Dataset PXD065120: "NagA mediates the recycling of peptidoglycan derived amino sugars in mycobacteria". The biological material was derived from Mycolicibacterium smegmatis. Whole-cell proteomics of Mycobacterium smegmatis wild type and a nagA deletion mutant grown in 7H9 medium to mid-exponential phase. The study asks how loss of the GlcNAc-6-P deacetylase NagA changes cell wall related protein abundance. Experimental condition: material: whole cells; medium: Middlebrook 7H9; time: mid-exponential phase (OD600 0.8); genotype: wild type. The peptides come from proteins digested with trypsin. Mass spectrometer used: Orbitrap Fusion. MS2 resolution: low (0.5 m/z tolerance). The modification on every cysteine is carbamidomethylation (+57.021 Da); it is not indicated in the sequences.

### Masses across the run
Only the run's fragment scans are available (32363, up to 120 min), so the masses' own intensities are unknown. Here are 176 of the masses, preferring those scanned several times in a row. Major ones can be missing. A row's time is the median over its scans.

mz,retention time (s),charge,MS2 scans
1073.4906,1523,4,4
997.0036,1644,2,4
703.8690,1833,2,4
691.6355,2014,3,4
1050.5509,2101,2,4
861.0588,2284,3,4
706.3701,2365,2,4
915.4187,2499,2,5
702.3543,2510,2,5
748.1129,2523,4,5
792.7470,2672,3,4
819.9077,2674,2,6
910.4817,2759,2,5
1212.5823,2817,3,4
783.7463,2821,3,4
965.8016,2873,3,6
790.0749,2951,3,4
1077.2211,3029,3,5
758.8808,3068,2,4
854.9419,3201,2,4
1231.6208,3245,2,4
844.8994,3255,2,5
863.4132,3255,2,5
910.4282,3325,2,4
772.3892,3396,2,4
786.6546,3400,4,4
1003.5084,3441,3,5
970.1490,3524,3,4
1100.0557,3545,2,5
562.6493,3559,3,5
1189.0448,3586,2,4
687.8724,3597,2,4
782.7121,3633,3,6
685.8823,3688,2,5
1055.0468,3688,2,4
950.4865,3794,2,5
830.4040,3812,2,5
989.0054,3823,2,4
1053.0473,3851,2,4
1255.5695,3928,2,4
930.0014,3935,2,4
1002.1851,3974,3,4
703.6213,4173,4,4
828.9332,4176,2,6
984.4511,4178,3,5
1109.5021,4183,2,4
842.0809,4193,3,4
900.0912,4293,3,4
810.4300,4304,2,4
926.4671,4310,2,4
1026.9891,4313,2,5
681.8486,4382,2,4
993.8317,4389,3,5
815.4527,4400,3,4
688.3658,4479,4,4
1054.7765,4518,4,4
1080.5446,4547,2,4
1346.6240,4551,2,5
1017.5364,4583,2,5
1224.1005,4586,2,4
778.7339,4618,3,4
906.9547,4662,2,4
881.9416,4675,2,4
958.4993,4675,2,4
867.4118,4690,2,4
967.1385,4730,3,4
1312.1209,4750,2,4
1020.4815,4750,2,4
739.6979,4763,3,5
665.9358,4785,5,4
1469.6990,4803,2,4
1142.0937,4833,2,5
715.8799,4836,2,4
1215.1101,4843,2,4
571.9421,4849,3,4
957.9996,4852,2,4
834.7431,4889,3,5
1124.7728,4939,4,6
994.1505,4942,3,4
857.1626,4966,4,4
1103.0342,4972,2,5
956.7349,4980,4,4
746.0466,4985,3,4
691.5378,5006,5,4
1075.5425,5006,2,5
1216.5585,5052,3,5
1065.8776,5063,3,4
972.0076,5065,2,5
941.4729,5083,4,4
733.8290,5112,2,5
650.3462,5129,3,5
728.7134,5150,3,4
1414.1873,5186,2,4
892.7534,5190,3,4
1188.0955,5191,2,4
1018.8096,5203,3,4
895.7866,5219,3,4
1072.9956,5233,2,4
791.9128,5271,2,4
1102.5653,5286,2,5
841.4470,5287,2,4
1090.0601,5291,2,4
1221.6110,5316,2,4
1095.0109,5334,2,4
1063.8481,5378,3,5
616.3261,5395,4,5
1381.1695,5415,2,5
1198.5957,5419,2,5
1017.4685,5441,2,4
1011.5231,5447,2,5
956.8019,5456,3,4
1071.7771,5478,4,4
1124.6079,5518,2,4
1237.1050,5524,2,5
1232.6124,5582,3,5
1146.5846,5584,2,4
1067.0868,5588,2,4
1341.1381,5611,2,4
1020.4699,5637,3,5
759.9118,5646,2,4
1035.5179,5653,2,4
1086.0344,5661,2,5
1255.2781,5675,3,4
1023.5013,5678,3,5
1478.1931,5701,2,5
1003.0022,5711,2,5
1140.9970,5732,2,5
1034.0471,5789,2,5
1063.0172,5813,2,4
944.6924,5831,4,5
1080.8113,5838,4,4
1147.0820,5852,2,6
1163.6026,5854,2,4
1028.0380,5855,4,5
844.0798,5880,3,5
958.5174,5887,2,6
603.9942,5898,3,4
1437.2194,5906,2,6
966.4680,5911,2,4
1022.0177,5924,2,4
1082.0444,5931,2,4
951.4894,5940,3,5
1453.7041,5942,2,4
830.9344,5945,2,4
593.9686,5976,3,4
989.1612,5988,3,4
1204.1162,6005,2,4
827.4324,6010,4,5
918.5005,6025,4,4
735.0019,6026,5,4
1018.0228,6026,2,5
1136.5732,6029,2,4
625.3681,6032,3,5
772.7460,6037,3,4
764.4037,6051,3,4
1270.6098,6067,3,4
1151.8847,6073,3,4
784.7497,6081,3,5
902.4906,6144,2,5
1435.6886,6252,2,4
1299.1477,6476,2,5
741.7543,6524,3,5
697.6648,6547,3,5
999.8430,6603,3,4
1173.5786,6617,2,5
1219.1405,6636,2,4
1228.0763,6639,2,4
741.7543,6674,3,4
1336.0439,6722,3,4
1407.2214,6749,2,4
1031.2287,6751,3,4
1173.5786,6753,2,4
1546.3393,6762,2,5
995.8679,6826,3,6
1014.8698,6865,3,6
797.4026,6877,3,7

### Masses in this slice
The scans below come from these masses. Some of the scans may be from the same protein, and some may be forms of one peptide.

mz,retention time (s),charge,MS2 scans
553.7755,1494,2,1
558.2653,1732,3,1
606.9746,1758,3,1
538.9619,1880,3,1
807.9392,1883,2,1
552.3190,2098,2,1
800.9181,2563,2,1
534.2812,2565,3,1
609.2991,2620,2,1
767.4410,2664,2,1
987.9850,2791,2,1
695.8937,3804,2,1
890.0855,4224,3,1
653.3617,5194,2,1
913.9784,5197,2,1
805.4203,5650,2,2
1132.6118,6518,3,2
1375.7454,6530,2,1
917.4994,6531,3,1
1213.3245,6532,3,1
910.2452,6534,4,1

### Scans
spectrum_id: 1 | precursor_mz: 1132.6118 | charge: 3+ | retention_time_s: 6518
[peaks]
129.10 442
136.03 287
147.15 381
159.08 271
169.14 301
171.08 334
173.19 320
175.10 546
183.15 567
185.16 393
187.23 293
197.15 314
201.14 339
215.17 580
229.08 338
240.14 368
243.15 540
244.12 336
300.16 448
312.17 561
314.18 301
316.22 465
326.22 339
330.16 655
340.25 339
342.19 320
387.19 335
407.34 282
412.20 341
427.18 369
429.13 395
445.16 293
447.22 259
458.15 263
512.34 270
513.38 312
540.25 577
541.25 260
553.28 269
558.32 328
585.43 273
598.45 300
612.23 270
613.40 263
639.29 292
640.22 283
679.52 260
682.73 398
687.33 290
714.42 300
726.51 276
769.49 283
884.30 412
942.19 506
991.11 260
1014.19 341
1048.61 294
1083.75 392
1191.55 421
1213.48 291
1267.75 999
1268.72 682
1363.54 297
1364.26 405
Matches:
1) LESIDLGQDFLALVDYAHKPGALQAVLETLR 0.90
Source protein: UDP-N-acetylmuramoyl-L-alanyl-D-glutamate--2,6-diaminopimelate ligase (murE, A0R021)
Assignments: 136.03: Imm-Y, 175.10: y1+, 215.17: a2+, 243.15: b2+, 312.17: b3-H2O+, 316.22: y5++, 330.16: b3+, 558.32: b5+, 884.30: y16++, 991.11: y18++, 1213.48: y22++ or b11-H2O+, 1267.75: y12+, 1268.72: y12+ iso1, 1363.54: y25++

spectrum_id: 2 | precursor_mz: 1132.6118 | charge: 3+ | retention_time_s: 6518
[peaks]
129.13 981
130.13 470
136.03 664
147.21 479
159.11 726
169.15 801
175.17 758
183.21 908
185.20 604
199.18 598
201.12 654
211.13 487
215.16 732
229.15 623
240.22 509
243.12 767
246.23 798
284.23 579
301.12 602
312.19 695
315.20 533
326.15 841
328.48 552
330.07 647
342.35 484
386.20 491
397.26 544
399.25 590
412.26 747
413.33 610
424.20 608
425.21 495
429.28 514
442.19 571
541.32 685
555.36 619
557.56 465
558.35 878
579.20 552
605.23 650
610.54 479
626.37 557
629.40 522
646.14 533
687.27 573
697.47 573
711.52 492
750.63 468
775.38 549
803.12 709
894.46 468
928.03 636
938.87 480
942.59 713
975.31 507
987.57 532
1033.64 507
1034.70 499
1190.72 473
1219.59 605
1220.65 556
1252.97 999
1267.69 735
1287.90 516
Same precursor as scan 1 and at about the same time. The peaks in common include scan 1's b2+, b3+, b5+, y1+ and y12+.
Matches:
1) LESIDLGQDFLALVDYAHKPGALQAVLETLR 0.60
Source protein: UDP-N-acetylmuramoyl-L-alanyl-D-glutamate--2,6-diaminopimelate ligase (murE, A0R021), if the peptide is right
Assignments: 136.03: Imm-Y, 175.17: y1+, 215.16: a2+, 243.12: b2+, 330.07: b3+, 558.35: b5+, 1267.69: y12+

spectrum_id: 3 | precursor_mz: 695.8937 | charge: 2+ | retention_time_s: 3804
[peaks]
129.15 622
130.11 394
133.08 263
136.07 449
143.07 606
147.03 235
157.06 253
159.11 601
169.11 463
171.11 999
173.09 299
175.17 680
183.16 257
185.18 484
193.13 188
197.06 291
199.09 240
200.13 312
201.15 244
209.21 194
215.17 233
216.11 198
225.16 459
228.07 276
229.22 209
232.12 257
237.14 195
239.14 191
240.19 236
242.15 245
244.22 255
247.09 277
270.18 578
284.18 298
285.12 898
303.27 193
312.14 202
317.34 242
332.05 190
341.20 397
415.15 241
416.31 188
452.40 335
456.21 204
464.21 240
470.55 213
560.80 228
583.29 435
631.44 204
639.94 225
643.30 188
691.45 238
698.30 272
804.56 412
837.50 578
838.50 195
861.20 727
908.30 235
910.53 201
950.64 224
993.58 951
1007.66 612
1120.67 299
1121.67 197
Matches:
1) GINIPVVDHITGR 0.99
Source protein: Carbamoyl phosphate synthase small chain (carA, I7G8A7)
Assignments: 143.07: a2+, 157.06: y1-H2O+, 171.11: b2+, 175.17: y1+, 232.12: y2+, 285.12: b3+, 583.29: y5+, 698.30: y6+, 993.58: y9+

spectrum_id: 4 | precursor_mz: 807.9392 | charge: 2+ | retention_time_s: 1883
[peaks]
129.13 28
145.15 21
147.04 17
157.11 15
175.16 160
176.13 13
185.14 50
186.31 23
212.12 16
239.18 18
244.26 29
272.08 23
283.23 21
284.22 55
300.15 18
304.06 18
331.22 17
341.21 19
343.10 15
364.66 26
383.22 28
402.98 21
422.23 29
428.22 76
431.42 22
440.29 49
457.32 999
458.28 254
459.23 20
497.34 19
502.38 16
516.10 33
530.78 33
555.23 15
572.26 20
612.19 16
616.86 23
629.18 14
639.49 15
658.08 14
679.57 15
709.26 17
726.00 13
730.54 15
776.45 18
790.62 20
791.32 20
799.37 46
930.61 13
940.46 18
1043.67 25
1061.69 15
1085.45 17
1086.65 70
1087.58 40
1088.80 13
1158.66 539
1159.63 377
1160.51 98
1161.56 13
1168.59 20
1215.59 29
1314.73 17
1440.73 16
Matches:
1) IAVVFGAGGDRDPGKR 0.99
Source protein: UDP-N-acetylmuramoyl-L-alanyl-D-glutamate--2,6-diaminopimelate ligase (murE, A0R021)
Assignments: 175.16: y1+, 185.14: b2+, 284.22: b3+, 383.22: b4+, 440.29: y4-NH3+, 457.32: y4+, 458.28: y4+ iso1, 616.86: y12++, 1043.67: b11+, 1158.66: b12+, 1159.63: b12+ iso1, 1215.59: y12-NH3+

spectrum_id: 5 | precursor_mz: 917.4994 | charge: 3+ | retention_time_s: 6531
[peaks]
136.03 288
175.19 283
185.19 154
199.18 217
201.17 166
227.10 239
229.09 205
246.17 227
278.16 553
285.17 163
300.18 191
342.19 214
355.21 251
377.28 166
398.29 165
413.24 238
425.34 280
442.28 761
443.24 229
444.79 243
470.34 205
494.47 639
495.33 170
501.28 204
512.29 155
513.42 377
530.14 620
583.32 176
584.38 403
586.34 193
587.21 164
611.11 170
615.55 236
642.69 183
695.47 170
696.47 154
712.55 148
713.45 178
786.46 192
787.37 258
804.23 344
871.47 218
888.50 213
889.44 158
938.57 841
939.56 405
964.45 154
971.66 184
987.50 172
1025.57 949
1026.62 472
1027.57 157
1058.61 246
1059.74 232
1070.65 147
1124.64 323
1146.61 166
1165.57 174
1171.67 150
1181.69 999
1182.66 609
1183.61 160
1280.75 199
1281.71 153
Matches:
1) YNVANAALAVALLDAVGVSPEQAAPGLR 0.99
Source protein: UDP-N-acetylmuramoyl-L-alanyl-D-glutamate--2,6-diaminopimelate ligase (murE, A0R021)
Assignments: 136.03: Imm-Y, 175.19: y1+, 278.16: b2+, 377.28: b3+, 425.34: y4-NH3+, 442.28: y4+, 443.24: y4+ iso1, 494.47: b10++, 513.42: y5+, 584.38: y6+, 695.47: y7-NH3+, 712.55: y7+, 871.47: b9-NH3+, 888.50: b9+, 938.57: y9+, 939.56: y9+ iso1, 987.50: b10+, 1025.57: y10+, 1026.62: y10+ iso1, 1058.61: b11+, 1124.64: y11+, 1171.67: b12+, 1181.69: y12+, 1182.66: y12+ iso1, 1280.75: y13+, 1281.71: y13+ iso1

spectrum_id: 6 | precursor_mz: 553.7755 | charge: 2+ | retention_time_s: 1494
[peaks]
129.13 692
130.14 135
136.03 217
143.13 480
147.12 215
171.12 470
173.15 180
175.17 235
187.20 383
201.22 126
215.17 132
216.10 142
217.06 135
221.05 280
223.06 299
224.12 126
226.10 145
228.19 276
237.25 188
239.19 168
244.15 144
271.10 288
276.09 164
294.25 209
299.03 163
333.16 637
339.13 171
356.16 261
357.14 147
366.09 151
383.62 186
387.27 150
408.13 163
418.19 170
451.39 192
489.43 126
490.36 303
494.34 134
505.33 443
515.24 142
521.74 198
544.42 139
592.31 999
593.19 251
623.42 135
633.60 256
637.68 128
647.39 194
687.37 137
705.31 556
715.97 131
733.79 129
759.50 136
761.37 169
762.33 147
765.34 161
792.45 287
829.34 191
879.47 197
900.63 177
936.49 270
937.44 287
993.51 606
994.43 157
Matches:
1) LGGSSLSGDTGR 0.99
Source protein: 2-nitropropane dioxygenase, NPD (MSMEG_0992, A0QR56)
Assignments: 143.13: a2+, 171.12: b2+, 175.17: y1+, 215.17: y2-NH3+, 228.19: b3+, 333.16: y3+, 505.33: y5+, 515.24: b6+, 592.31: y6+, 593.19: y6+ iso1, 687.37: y7-H2O+, 705.31: y7+, 792.45: y8+, 879.47: y9+, 936.49: y10+, 993.51: y11+, 994.43: y11+ iso1

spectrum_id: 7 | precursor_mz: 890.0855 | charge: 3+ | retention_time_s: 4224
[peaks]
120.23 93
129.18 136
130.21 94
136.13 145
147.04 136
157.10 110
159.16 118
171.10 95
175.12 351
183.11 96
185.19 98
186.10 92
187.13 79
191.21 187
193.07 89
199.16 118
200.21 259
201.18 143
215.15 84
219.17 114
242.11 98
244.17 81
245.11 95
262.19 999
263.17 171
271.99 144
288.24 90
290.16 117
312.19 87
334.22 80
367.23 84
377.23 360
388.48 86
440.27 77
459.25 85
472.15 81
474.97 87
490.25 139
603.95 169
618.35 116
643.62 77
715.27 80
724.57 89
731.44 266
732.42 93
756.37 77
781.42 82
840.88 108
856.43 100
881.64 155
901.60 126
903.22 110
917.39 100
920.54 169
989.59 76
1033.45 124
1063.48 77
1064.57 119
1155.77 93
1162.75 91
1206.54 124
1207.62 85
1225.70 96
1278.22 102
Matches:
1) FATGGGQSSGEQNAGLSAQLMQTGWGK 0.90
Source protein: DUF1206 domain-containing protein (MSMEI_3225, I7FLT6)
Assignments: 129.18: y1-H2O+, 147.04: y1+, 159.16: Imm-W, 191.21: a2+, 219.17: b2+, 377.23: b4+, 603.95: y11++, 715.27: y14-H2O++, 724.57: y14++, 781.42: y15++, 920.54: y8+, 1206.54: y11+, 1207.62: y11+ iso1, 1225.70: y25++

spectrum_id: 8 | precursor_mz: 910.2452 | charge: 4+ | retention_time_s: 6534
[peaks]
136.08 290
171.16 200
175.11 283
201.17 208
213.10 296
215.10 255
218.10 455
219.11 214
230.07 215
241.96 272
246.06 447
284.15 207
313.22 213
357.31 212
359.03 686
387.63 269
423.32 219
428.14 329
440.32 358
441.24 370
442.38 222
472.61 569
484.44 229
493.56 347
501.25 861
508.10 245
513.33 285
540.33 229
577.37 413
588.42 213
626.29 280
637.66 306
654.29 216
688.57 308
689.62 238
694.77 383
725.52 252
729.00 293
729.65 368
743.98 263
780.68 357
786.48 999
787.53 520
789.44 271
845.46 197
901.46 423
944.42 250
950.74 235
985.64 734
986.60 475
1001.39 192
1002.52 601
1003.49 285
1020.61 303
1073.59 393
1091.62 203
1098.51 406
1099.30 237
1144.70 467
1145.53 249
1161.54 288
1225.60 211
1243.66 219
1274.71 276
Matches:
1) FAADAVAAGAVAVLTDPSGADLLAGTLDVPVLVHPAPR 0.60
Source protein: UDP-N-acetylmuramoyl-L-alanyl-D-glutamate--2,6-diaminopimelate ligase (murE, A0R021), if the peptide is right
Assignments: 175.11: y1+, 201.17: b2-H2O+, 423.32: y4-NH3+ or b10++, 440.32: y4+, 493.56: y9++, 577.37: y5+, 789.44: y7+, 845.46: b10+, 944.42: b11+, 985.64: y9+, 986.60: y9+ iso1, 1098.51: y22++

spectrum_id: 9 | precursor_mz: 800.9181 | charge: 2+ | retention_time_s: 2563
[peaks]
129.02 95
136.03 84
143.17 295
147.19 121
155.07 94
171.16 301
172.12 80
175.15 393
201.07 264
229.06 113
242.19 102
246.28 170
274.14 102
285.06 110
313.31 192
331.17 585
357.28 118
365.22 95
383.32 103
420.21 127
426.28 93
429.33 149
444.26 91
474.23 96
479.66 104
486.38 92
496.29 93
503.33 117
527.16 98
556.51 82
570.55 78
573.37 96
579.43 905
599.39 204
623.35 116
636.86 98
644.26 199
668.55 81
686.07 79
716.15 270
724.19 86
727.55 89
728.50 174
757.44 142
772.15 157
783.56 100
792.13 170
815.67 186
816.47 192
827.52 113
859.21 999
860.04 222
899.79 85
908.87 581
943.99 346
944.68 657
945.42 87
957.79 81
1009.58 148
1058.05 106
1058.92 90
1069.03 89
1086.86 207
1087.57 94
Matches:
1) AVASDAEIVEIGDRR 0.99
Source protein: UDP-N-acetylmuramoyl-L-alanyl-D-glutamate--2,6-diaminopimelate ligase (murE, A0R021)
Assignments: 143.17: a2+, 171.16: b2+, 175.15: y1+, 242.19: b3+, 313.31: y2-H2O+, 331.17: y2+, 426.28: b5-H2O+, 444.26: b5+, 503.33: y4+, 570.55: y10-H2O++, 579.43: y10++, 599.39: y5-NH3+, 636.86: y11++, 644.26: b7+, 757.44: b8+, 792.13: precursor-H2O++, 827.52: y7-NH3+

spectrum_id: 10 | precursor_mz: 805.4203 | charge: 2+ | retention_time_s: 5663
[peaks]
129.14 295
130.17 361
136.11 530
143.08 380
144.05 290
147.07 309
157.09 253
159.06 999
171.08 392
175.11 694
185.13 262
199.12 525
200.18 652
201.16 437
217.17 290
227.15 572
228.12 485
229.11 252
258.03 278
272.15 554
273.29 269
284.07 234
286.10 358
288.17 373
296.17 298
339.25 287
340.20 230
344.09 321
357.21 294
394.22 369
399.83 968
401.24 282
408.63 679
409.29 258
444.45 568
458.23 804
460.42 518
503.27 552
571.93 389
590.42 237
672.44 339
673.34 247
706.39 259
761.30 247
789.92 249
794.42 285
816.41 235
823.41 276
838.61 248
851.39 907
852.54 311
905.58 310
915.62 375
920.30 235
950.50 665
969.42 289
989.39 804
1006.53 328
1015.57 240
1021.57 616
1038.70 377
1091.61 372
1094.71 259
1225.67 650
Matches:
1) VDGIGFAVGGFTNLSR 0.99
Source protein: UDP-N-acetylmuramoyl-L-alanyl-D-glutamate--2,6-diaminopimelate ligase (murE, A0R021)
Assignments: 157.09: y1-H2O+, 175.11: y1+, 272.15: b3+, 357.21: a4+ or y3-H2O+, 590.42: y5+, 794.42: y7+, 816.41: b9+, 851.39: y8+, 852.54: y8+ iso1, 950.50: y9+, 1021.57: y10+, 1225.67: y12+

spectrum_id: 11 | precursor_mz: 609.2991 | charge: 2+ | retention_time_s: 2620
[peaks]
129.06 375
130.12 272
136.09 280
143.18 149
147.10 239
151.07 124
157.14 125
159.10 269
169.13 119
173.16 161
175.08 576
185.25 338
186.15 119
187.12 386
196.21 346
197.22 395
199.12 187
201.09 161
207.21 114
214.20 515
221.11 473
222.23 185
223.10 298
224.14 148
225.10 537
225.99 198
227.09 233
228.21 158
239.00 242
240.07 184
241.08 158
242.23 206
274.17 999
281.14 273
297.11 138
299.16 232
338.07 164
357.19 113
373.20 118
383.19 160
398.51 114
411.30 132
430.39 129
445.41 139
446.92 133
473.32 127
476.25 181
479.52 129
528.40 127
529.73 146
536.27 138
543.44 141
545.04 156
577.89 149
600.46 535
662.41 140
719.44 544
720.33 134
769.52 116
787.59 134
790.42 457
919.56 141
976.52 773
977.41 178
Matches:
1) QIGEAGWSDVR 0.99
Source protein: Demethylmenaquinone methyltransferase (menG, A0QRH1)
Assignments: 157.14: y1-H2O+, 159.10: Imm-W, 175.08: y1+, 214.20: a2+, 225.10: b2-NH3+, 242.23: b2+, 274.17: y2+, 281.14: b3-H2O+, 299.16: b3+, 411.30: b4-NH3+, 476.25: y4+, 600.46: precursor-H2O++, 662.41: y5+, 719.44: y6+, 720.33: y6+ iso1, 790.42: y7+, 919.56: y8+, 976.52: y9+, 977.41: y9+ iso1

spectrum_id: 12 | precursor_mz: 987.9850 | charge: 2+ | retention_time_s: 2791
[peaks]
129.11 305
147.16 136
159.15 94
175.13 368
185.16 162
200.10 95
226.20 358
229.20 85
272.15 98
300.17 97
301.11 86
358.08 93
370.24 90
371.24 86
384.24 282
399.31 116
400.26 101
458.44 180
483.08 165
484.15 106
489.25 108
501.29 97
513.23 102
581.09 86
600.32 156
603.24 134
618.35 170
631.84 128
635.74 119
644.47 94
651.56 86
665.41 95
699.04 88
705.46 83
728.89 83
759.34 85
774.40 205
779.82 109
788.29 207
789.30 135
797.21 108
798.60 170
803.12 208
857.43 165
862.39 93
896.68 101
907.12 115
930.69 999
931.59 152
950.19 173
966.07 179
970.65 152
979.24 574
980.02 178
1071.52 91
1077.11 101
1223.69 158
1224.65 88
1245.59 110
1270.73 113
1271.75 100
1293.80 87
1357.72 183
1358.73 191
Matches:
1) DGQTVVLGTTNDREWQR 0.99
Source protein: L-carnitine dehydratase/bile acid-inducible protein F (MSMEG_4834, A0R1Q2)
Assignments: 159.15: Imm-W, 175.13: y1+, 301.11: b3+, 384.24: b4-H2O+, 489.25: y3+, 501.29: b5+, 600.32: b6+, 618.35: y4+, 631.84: y10++, 774.40: y5+, 930.69: y16++, 979.24: precursor-H2O++, 1245.59: y10-NH3+, 1357.72: b13+

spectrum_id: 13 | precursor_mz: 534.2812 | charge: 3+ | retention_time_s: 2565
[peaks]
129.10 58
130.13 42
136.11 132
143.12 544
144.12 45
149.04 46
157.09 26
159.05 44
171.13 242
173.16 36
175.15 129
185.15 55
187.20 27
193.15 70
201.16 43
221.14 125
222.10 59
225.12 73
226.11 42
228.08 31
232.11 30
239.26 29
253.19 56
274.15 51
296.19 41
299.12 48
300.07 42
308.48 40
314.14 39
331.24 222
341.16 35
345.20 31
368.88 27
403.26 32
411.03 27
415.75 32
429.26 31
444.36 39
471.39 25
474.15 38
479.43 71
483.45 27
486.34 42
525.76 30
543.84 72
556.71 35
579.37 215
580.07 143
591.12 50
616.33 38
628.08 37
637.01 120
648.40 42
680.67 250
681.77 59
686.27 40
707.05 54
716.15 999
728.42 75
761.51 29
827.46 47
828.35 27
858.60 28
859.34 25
Same neutral mass as scan 9, in a different charge state and at about the same time. Recurring here: that scan's b2+, b5+, y1+, y2+, y10++ and y11++.
Matches:
1) AVASDAEIVEIGDRR 0.99
Source protein: UDP-N-acetylmuramoyl-L-alanyl-D-glutamate--2,6-diaminopimelate ligase (murE, A0R021)
Assignments: 143.12: a2+, 171.13: b2+, 175.15: y1+, 331.24: y2+, 444.36: b5+, 543.84: y9++, 579.37: y10++, 616.33: y5+, 637.01: y11++, 680.67: y12++, 716.15: y13++

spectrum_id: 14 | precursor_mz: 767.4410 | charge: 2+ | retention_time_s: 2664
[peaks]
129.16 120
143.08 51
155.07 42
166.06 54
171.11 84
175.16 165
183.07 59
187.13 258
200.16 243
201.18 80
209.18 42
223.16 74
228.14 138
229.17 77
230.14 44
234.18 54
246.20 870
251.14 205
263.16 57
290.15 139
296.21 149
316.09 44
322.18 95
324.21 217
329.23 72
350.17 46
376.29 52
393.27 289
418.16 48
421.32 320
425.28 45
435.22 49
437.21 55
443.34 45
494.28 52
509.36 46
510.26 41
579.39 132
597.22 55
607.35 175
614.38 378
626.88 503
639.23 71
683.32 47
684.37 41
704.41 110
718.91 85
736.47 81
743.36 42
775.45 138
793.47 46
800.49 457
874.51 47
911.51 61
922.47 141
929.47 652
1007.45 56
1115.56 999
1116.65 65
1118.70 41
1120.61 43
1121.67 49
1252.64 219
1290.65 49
Matches:
1) NLTGGIVALHAATKPA 0.90
Source protein: Demethylmenaquinone methyltransferase (menG, A0QRH1)
Assignments: 187.13: y2+, 200.16: a2+, 228.14: b2+, 329.23: b3+, 425.28: b5-H2O+, 443.34: b5+, 1118.70: b12+

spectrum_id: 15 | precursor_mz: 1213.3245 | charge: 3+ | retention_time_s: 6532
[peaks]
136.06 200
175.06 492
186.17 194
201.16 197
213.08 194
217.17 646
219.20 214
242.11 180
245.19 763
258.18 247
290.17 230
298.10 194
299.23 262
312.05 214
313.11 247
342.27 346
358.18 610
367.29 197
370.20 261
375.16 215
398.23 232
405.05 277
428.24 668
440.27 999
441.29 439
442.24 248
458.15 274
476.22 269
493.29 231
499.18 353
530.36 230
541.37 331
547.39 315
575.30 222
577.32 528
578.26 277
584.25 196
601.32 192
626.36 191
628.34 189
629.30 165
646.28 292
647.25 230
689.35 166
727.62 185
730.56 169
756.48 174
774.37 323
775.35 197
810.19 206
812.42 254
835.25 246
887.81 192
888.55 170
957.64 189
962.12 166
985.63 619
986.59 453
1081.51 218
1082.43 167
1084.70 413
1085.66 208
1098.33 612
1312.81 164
Matches:
1) FAADAVAAGAVAVLTDPSGADLLAGTLDVPVLVHPAPR 0.90
Source protein: UDP-N-acetylmuramoyl-L-alanyl-D-glutamate--2,6-diaminopimelate ligase (murE, A0R021)
Assignments: 175.06: y1+, 201.16: b2-H2O+, 219.20: b2+, 290.17: b3+, 405.05: b4+, 440.27: y4+, 458.15: b5-H2O+, 476.22: b5+, 493.29: y9++, 575.30: b6+, 577.32: y5+, 628.34: b7-H2O+, 646.28: b7+, 689.35: a8+, 774.37: b9+, 775.35: b9+ iso1, 888.55: y8+, 985.63: y9+, 986.59: y9+ iso1, 1084.70: y10+, 1085.66: y10+ iso1, 1098.33: y22++, 1312.81: y12+

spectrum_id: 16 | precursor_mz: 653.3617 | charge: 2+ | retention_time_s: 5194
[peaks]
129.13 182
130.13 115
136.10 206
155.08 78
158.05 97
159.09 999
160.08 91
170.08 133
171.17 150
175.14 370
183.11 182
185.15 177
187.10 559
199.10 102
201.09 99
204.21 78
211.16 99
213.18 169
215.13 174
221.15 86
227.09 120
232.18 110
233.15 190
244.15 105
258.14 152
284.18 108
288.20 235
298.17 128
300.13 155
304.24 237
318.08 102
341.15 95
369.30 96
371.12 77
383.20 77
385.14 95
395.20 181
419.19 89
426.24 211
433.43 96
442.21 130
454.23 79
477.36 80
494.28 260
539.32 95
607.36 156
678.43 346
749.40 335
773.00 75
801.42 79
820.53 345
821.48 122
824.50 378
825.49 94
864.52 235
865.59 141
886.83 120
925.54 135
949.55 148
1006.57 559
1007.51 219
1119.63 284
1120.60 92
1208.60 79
Matches:
1) SVLGEAAAIVYGR 0.99
Source protein: UDP-N-acetylmuramoyl-L-alanyl-D-glutamate--2,6-diaminopimelate ligase (murE, A0R021)
Assignments: 136.10: Imm-Y, 159.09: a2+, 175.14: y1+, 187.10: b2+, 215.13: y2-NH3+, 232.18: y2+, 300.13: b3+, 395.20: y3+, 477.36: y4-NH3+, 494.28: y4+, 539.32: b6-H2O+, 607.36: y5+, 678.43: y6+, 749.40: y7+, 820.53: y8+, 821.48: y8+ iso1, 949.55: y9+, 1006.57: y10+, 1007.51: y10+ iso1, 1119.63: y11+, 1120.60: y11+ iso1

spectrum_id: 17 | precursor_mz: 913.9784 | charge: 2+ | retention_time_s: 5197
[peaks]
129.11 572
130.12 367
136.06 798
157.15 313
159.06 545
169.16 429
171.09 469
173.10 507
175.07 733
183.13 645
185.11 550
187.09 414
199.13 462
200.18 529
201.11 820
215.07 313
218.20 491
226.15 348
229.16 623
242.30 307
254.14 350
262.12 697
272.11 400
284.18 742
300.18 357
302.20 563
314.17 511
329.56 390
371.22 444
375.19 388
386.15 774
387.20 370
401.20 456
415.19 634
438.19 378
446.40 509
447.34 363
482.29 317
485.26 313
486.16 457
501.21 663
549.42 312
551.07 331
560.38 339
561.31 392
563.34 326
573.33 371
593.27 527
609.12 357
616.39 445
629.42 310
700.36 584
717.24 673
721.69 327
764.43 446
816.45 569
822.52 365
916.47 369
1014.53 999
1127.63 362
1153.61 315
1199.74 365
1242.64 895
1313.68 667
Matches:
1) VTAELADLVVVTDDNPR 0.99
Source protein: UDP-N-acetylmuramoyl-L-alanyl-D-glutamate--2,6-diaminopimelate ligase (murE, A0R021)
Assignments: 173.10: a2+, 175.07: y1+, 183.13: b2-H2O+, 201.11: b2+, 254.14: b3-H2O+ or y2-H2O+, 272.11: b3+ or y2+, 386.15: y3+, 401.20: b4+, 501.21: y4+, 616.39: y5+, 700.36: b7+, 717.24: y6+, 816.45: y7+, 1014.53: y9+, 1127.63: y10+, 1242.64: y11+, 1313.68: y12+

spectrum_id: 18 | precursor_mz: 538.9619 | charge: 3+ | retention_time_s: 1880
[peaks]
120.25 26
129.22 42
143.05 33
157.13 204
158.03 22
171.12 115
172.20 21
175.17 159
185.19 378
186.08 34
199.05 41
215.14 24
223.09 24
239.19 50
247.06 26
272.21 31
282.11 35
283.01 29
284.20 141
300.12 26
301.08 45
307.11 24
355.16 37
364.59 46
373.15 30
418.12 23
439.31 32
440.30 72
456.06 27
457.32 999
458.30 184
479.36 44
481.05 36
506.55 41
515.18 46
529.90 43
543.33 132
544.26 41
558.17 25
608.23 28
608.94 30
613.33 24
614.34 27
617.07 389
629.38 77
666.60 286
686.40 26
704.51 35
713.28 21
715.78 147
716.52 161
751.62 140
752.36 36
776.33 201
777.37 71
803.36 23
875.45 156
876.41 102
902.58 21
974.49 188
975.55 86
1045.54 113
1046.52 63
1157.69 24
Same neutral mass as scan 4, in a different charge state and at about the same time. Recurring here: that scan's b2+, b3+, y1+, y4+ and y12++.
Matches:
1) IAVVFGAGGDRDPGKR 0.99
Source protein: UDP-N-acetylmuramoyl-L-alanyl-D-glutamate--2,6-diaminopimelate ligase (murE, A0R021)
Assignments: 120.25: Imm-F, 157.13: a2+ or y1-H2O+, 175.17: y1+, 185.19: b2+, 284.20: b3+, 439.31: y4-H2O+, 440.30: y4-NH3+, 457.32: y4+, 458.30: y4+ iso1, 479.36: y9++, 543.33: y11++, 617.07: y12++, 666.60: y13++, 715.78: y14++, 751.62: y15++

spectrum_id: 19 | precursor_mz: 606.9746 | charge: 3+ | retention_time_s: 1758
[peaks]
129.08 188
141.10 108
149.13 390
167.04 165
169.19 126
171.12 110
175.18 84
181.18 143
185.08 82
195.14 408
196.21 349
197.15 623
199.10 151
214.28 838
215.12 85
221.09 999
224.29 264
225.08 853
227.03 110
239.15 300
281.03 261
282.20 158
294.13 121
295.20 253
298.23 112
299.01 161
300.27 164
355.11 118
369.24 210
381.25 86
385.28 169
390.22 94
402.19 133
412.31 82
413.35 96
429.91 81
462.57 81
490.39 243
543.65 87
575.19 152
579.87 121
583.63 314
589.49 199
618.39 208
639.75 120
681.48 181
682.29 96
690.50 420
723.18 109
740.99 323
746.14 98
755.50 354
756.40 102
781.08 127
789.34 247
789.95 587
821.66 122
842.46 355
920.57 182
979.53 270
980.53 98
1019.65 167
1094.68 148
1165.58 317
Matches:
1) QLPTTIADHSHSEINR 0.99
Source protein: Ribosomal RNA small subunit methyltransferase A (ksgA, A0R3D9)
Assignments: 175.18: y1+, 214.28: a2+, 385.28: y3-NH3+, 402.19: y3+, 490.39: y8++, 583.63: y10++, 618.39: y5+, 639.75: y11++, 690.50: y12++, 740.99: y13++, 755.50: y6+, 756.40: y6+ iso1, 789.34: y14++, 842.46: y7+, 979.53: y8+, 980.53: y8+ iso1, 1094.68: y9+, 1165.58: y10+

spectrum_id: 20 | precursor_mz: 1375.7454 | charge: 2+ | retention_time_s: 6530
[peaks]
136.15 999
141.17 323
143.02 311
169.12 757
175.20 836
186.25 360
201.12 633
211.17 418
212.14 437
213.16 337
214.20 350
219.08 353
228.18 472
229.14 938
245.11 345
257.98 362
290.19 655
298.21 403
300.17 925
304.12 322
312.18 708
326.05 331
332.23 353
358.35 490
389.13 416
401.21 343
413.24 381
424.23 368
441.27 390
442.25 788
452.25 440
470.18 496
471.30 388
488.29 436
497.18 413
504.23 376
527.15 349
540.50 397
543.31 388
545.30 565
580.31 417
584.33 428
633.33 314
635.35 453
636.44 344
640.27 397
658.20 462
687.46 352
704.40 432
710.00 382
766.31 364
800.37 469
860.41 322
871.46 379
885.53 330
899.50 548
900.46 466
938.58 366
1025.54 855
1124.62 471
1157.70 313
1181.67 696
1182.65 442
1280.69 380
The same neutral mass as scan 5, in a different charge state and at about the same time. The peaks in common include that scan's y1+, y4+, y6+, y9+, y10+, y11+, y12+ and y13+.
Matches:
1) YNVANAALAVALLDAVGVSPEQAAPGLR 0.90
Source protein: UDP-N-acetylmuramoyl-L-alanyl-D-glutamate--2,6-diaminopimelate ligase (murE, A0R021)
Assignments: 175.20: y1+, 424.23: y4-H2O+, 442.25: y4+, 584.33: y6+, 633.33: b6+, 704.40: b7+, 800.37: b8-NH3+, 871.46: b9-NH3+, 938.58: y9+, 1025.54: y10+, 1124.62: y11+, 1181.67: y12+, 1182.65: y12+ iso1, 1280.69: y13+

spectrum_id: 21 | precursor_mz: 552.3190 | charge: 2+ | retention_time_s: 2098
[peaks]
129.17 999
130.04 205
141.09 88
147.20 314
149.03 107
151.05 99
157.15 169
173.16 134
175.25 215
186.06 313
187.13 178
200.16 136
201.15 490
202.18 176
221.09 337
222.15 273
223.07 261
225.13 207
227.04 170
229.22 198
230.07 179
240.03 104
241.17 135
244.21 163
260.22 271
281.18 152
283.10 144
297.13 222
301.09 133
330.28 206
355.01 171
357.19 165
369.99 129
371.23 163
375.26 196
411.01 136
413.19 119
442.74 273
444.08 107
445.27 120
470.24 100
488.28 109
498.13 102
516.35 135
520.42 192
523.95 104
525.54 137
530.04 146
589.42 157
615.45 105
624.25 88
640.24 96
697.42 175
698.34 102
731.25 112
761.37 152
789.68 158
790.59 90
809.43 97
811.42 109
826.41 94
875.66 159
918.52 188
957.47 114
Matches:
1) GKESITLDLK 0.99
Source protein: L-carnitine dehydratase/bile acid-inducible protein F (MSMEG_4834, A0R1Q2)
Assignments: 129.17: y1-H2O+, 147.20: y1+, 186.06: b2+, 260.22: y2+, 297.13: b3-H2O+, 357.19: y3-H2O+, 375.26: y3+, 488.28: y4+, 523.95: y9++, 589.42: y5+, 826.41: b8-H2O+, 918.52: y8+, 957.47: b9+

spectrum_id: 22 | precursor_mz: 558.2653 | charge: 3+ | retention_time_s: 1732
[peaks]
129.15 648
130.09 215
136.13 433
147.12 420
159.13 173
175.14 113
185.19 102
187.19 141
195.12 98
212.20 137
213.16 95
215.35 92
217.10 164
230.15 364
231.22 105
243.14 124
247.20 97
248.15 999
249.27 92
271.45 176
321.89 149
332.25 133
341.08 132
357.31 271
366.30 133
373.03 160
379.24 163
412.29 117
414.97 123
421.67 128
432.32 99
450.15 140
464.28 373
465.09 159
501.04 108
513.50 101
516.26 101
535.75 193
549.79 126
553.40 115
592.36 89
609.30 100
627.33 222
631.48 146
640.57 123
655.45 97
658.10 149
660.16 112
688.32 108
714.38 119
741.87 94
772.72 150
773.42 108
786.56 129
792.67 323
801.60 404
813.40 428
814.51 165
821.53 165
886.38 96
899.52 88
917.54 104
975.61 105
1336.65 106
Matches:
1) AGTERPFTGEYTDTK 0.99
Source protein: peptide-methionine (R)-S-oxide reductase (MSMEI_2715, I7FK99)
Assignments: 129.15: b2+ or y1-H2O+, 136.13: Imm-Y, 147.12: y1+, 212.20: b3-H2O+, 230.15: b3+, 248.15: y2+, 341.08: b4-H2O+, 464.28: y4+, 465.09: y4+ iso1, 609.30: y5-H2O+, 627.33: y5+, 658.10: y11++, 801.60: y14++, 813.40: y7+, 814.51: y7+ iso1, 917.54: b9+

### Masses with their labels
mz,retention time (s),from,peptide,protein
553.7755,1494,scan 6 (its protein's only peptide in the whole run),LGGSSLSGDTGR,"2-nitropropane dioxygenase, NPD (A0QR56) (rests on one peptide)"
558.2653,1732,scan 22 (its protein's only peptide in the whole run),AGTERPFTGEYTDTK,peptide-methionine (R)-S-oxide reductase (I7FK99) (rests on one peptide)
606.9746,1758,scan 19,QLPTTIADHSHSEINR,ksgA
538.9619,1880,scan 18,IAVVFGAGGDRDPGKR,murE
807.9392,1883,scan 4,IAVVFGAGGDRDPGKR,murE
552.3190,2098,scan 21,GKESITLDLK,L-carnitine dehydratase/bile acid-inducible protein F (A0R1Q2)
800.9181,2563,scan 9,AVASDAEIVEIGDRR,murE
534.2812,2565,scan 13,AVASDAEIVEIGDRR,murE
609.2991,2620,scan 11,QIGEAGWSDVR,menG
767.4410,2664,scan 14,NLTGGIVALHAATKPA,menG
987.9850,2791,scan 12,DGQTVVLGTTNDREWQR,L-carnitine dehydratase/bile acid-inducible protein F (A0R1Q2)
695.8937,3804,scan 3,GINIPVVDHITGR,carA
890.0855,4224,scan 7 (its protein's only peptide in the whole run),FATGGGQSSGEQNAGLSAQLMQTGWGK,DUF1206 domain-containing protein (I7FLT6) (rests on one peptide)
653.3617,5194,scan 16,SVLGEAAAIVYGR,murE
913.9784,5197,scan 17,VTAELADLVVVTDDNPR,murE
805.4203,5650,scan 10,VDGIGFAVGGFTNLSR,murE
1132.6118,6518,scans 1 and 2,LESIDLGQDFLALVDYAHKPGALQAVLETLR,murE
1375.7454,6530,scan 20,YNVANAALAVALLDAVGVSPEQAAPGLR,murE
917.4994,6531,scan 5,YNVANAALAVALLDAVGVSPEQAAPGLR,murE
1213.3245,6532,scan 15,FAADAVAAGAVAVLTDPSGADLLAGTLDVPVLVHPAPR,murE
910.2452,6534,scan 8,FAADAVAAGAVAVLTDPSGADLLAGTLDVPVLVHPAPR (uncertain),"murE, if the peptide is right"

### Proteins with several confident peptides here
- Scans 1, 4, 5, 9, 10, 13, 15, 16, 17, 18 and 20: 8 peptides of UDP-N-acetylmuramoyl-L-alanyl-D-glutamate--2,6-diaminopimelate ligase (murE, A0R021). These scans cover residues 71-121, 211-226, 323-350, 358-388, 395-410, 416-432 and 449-463 of its 520 residues. Scans 2 and 8 may belong here too.
- Scans 11 and 14: 2 peptides of Demethylmenaquinone methyltransferase (menG, A0QRH1). These scans cover residues 201-211 and 214-229 of its 229 residues.
- Scans 12 and 21: 2 peptides of L-carnitine dehydratase/bile acid-inducible protein F (MSMEG_4834, A0R1Q2). These scans cover residues 75-84 and 253-269 of its 419 residues.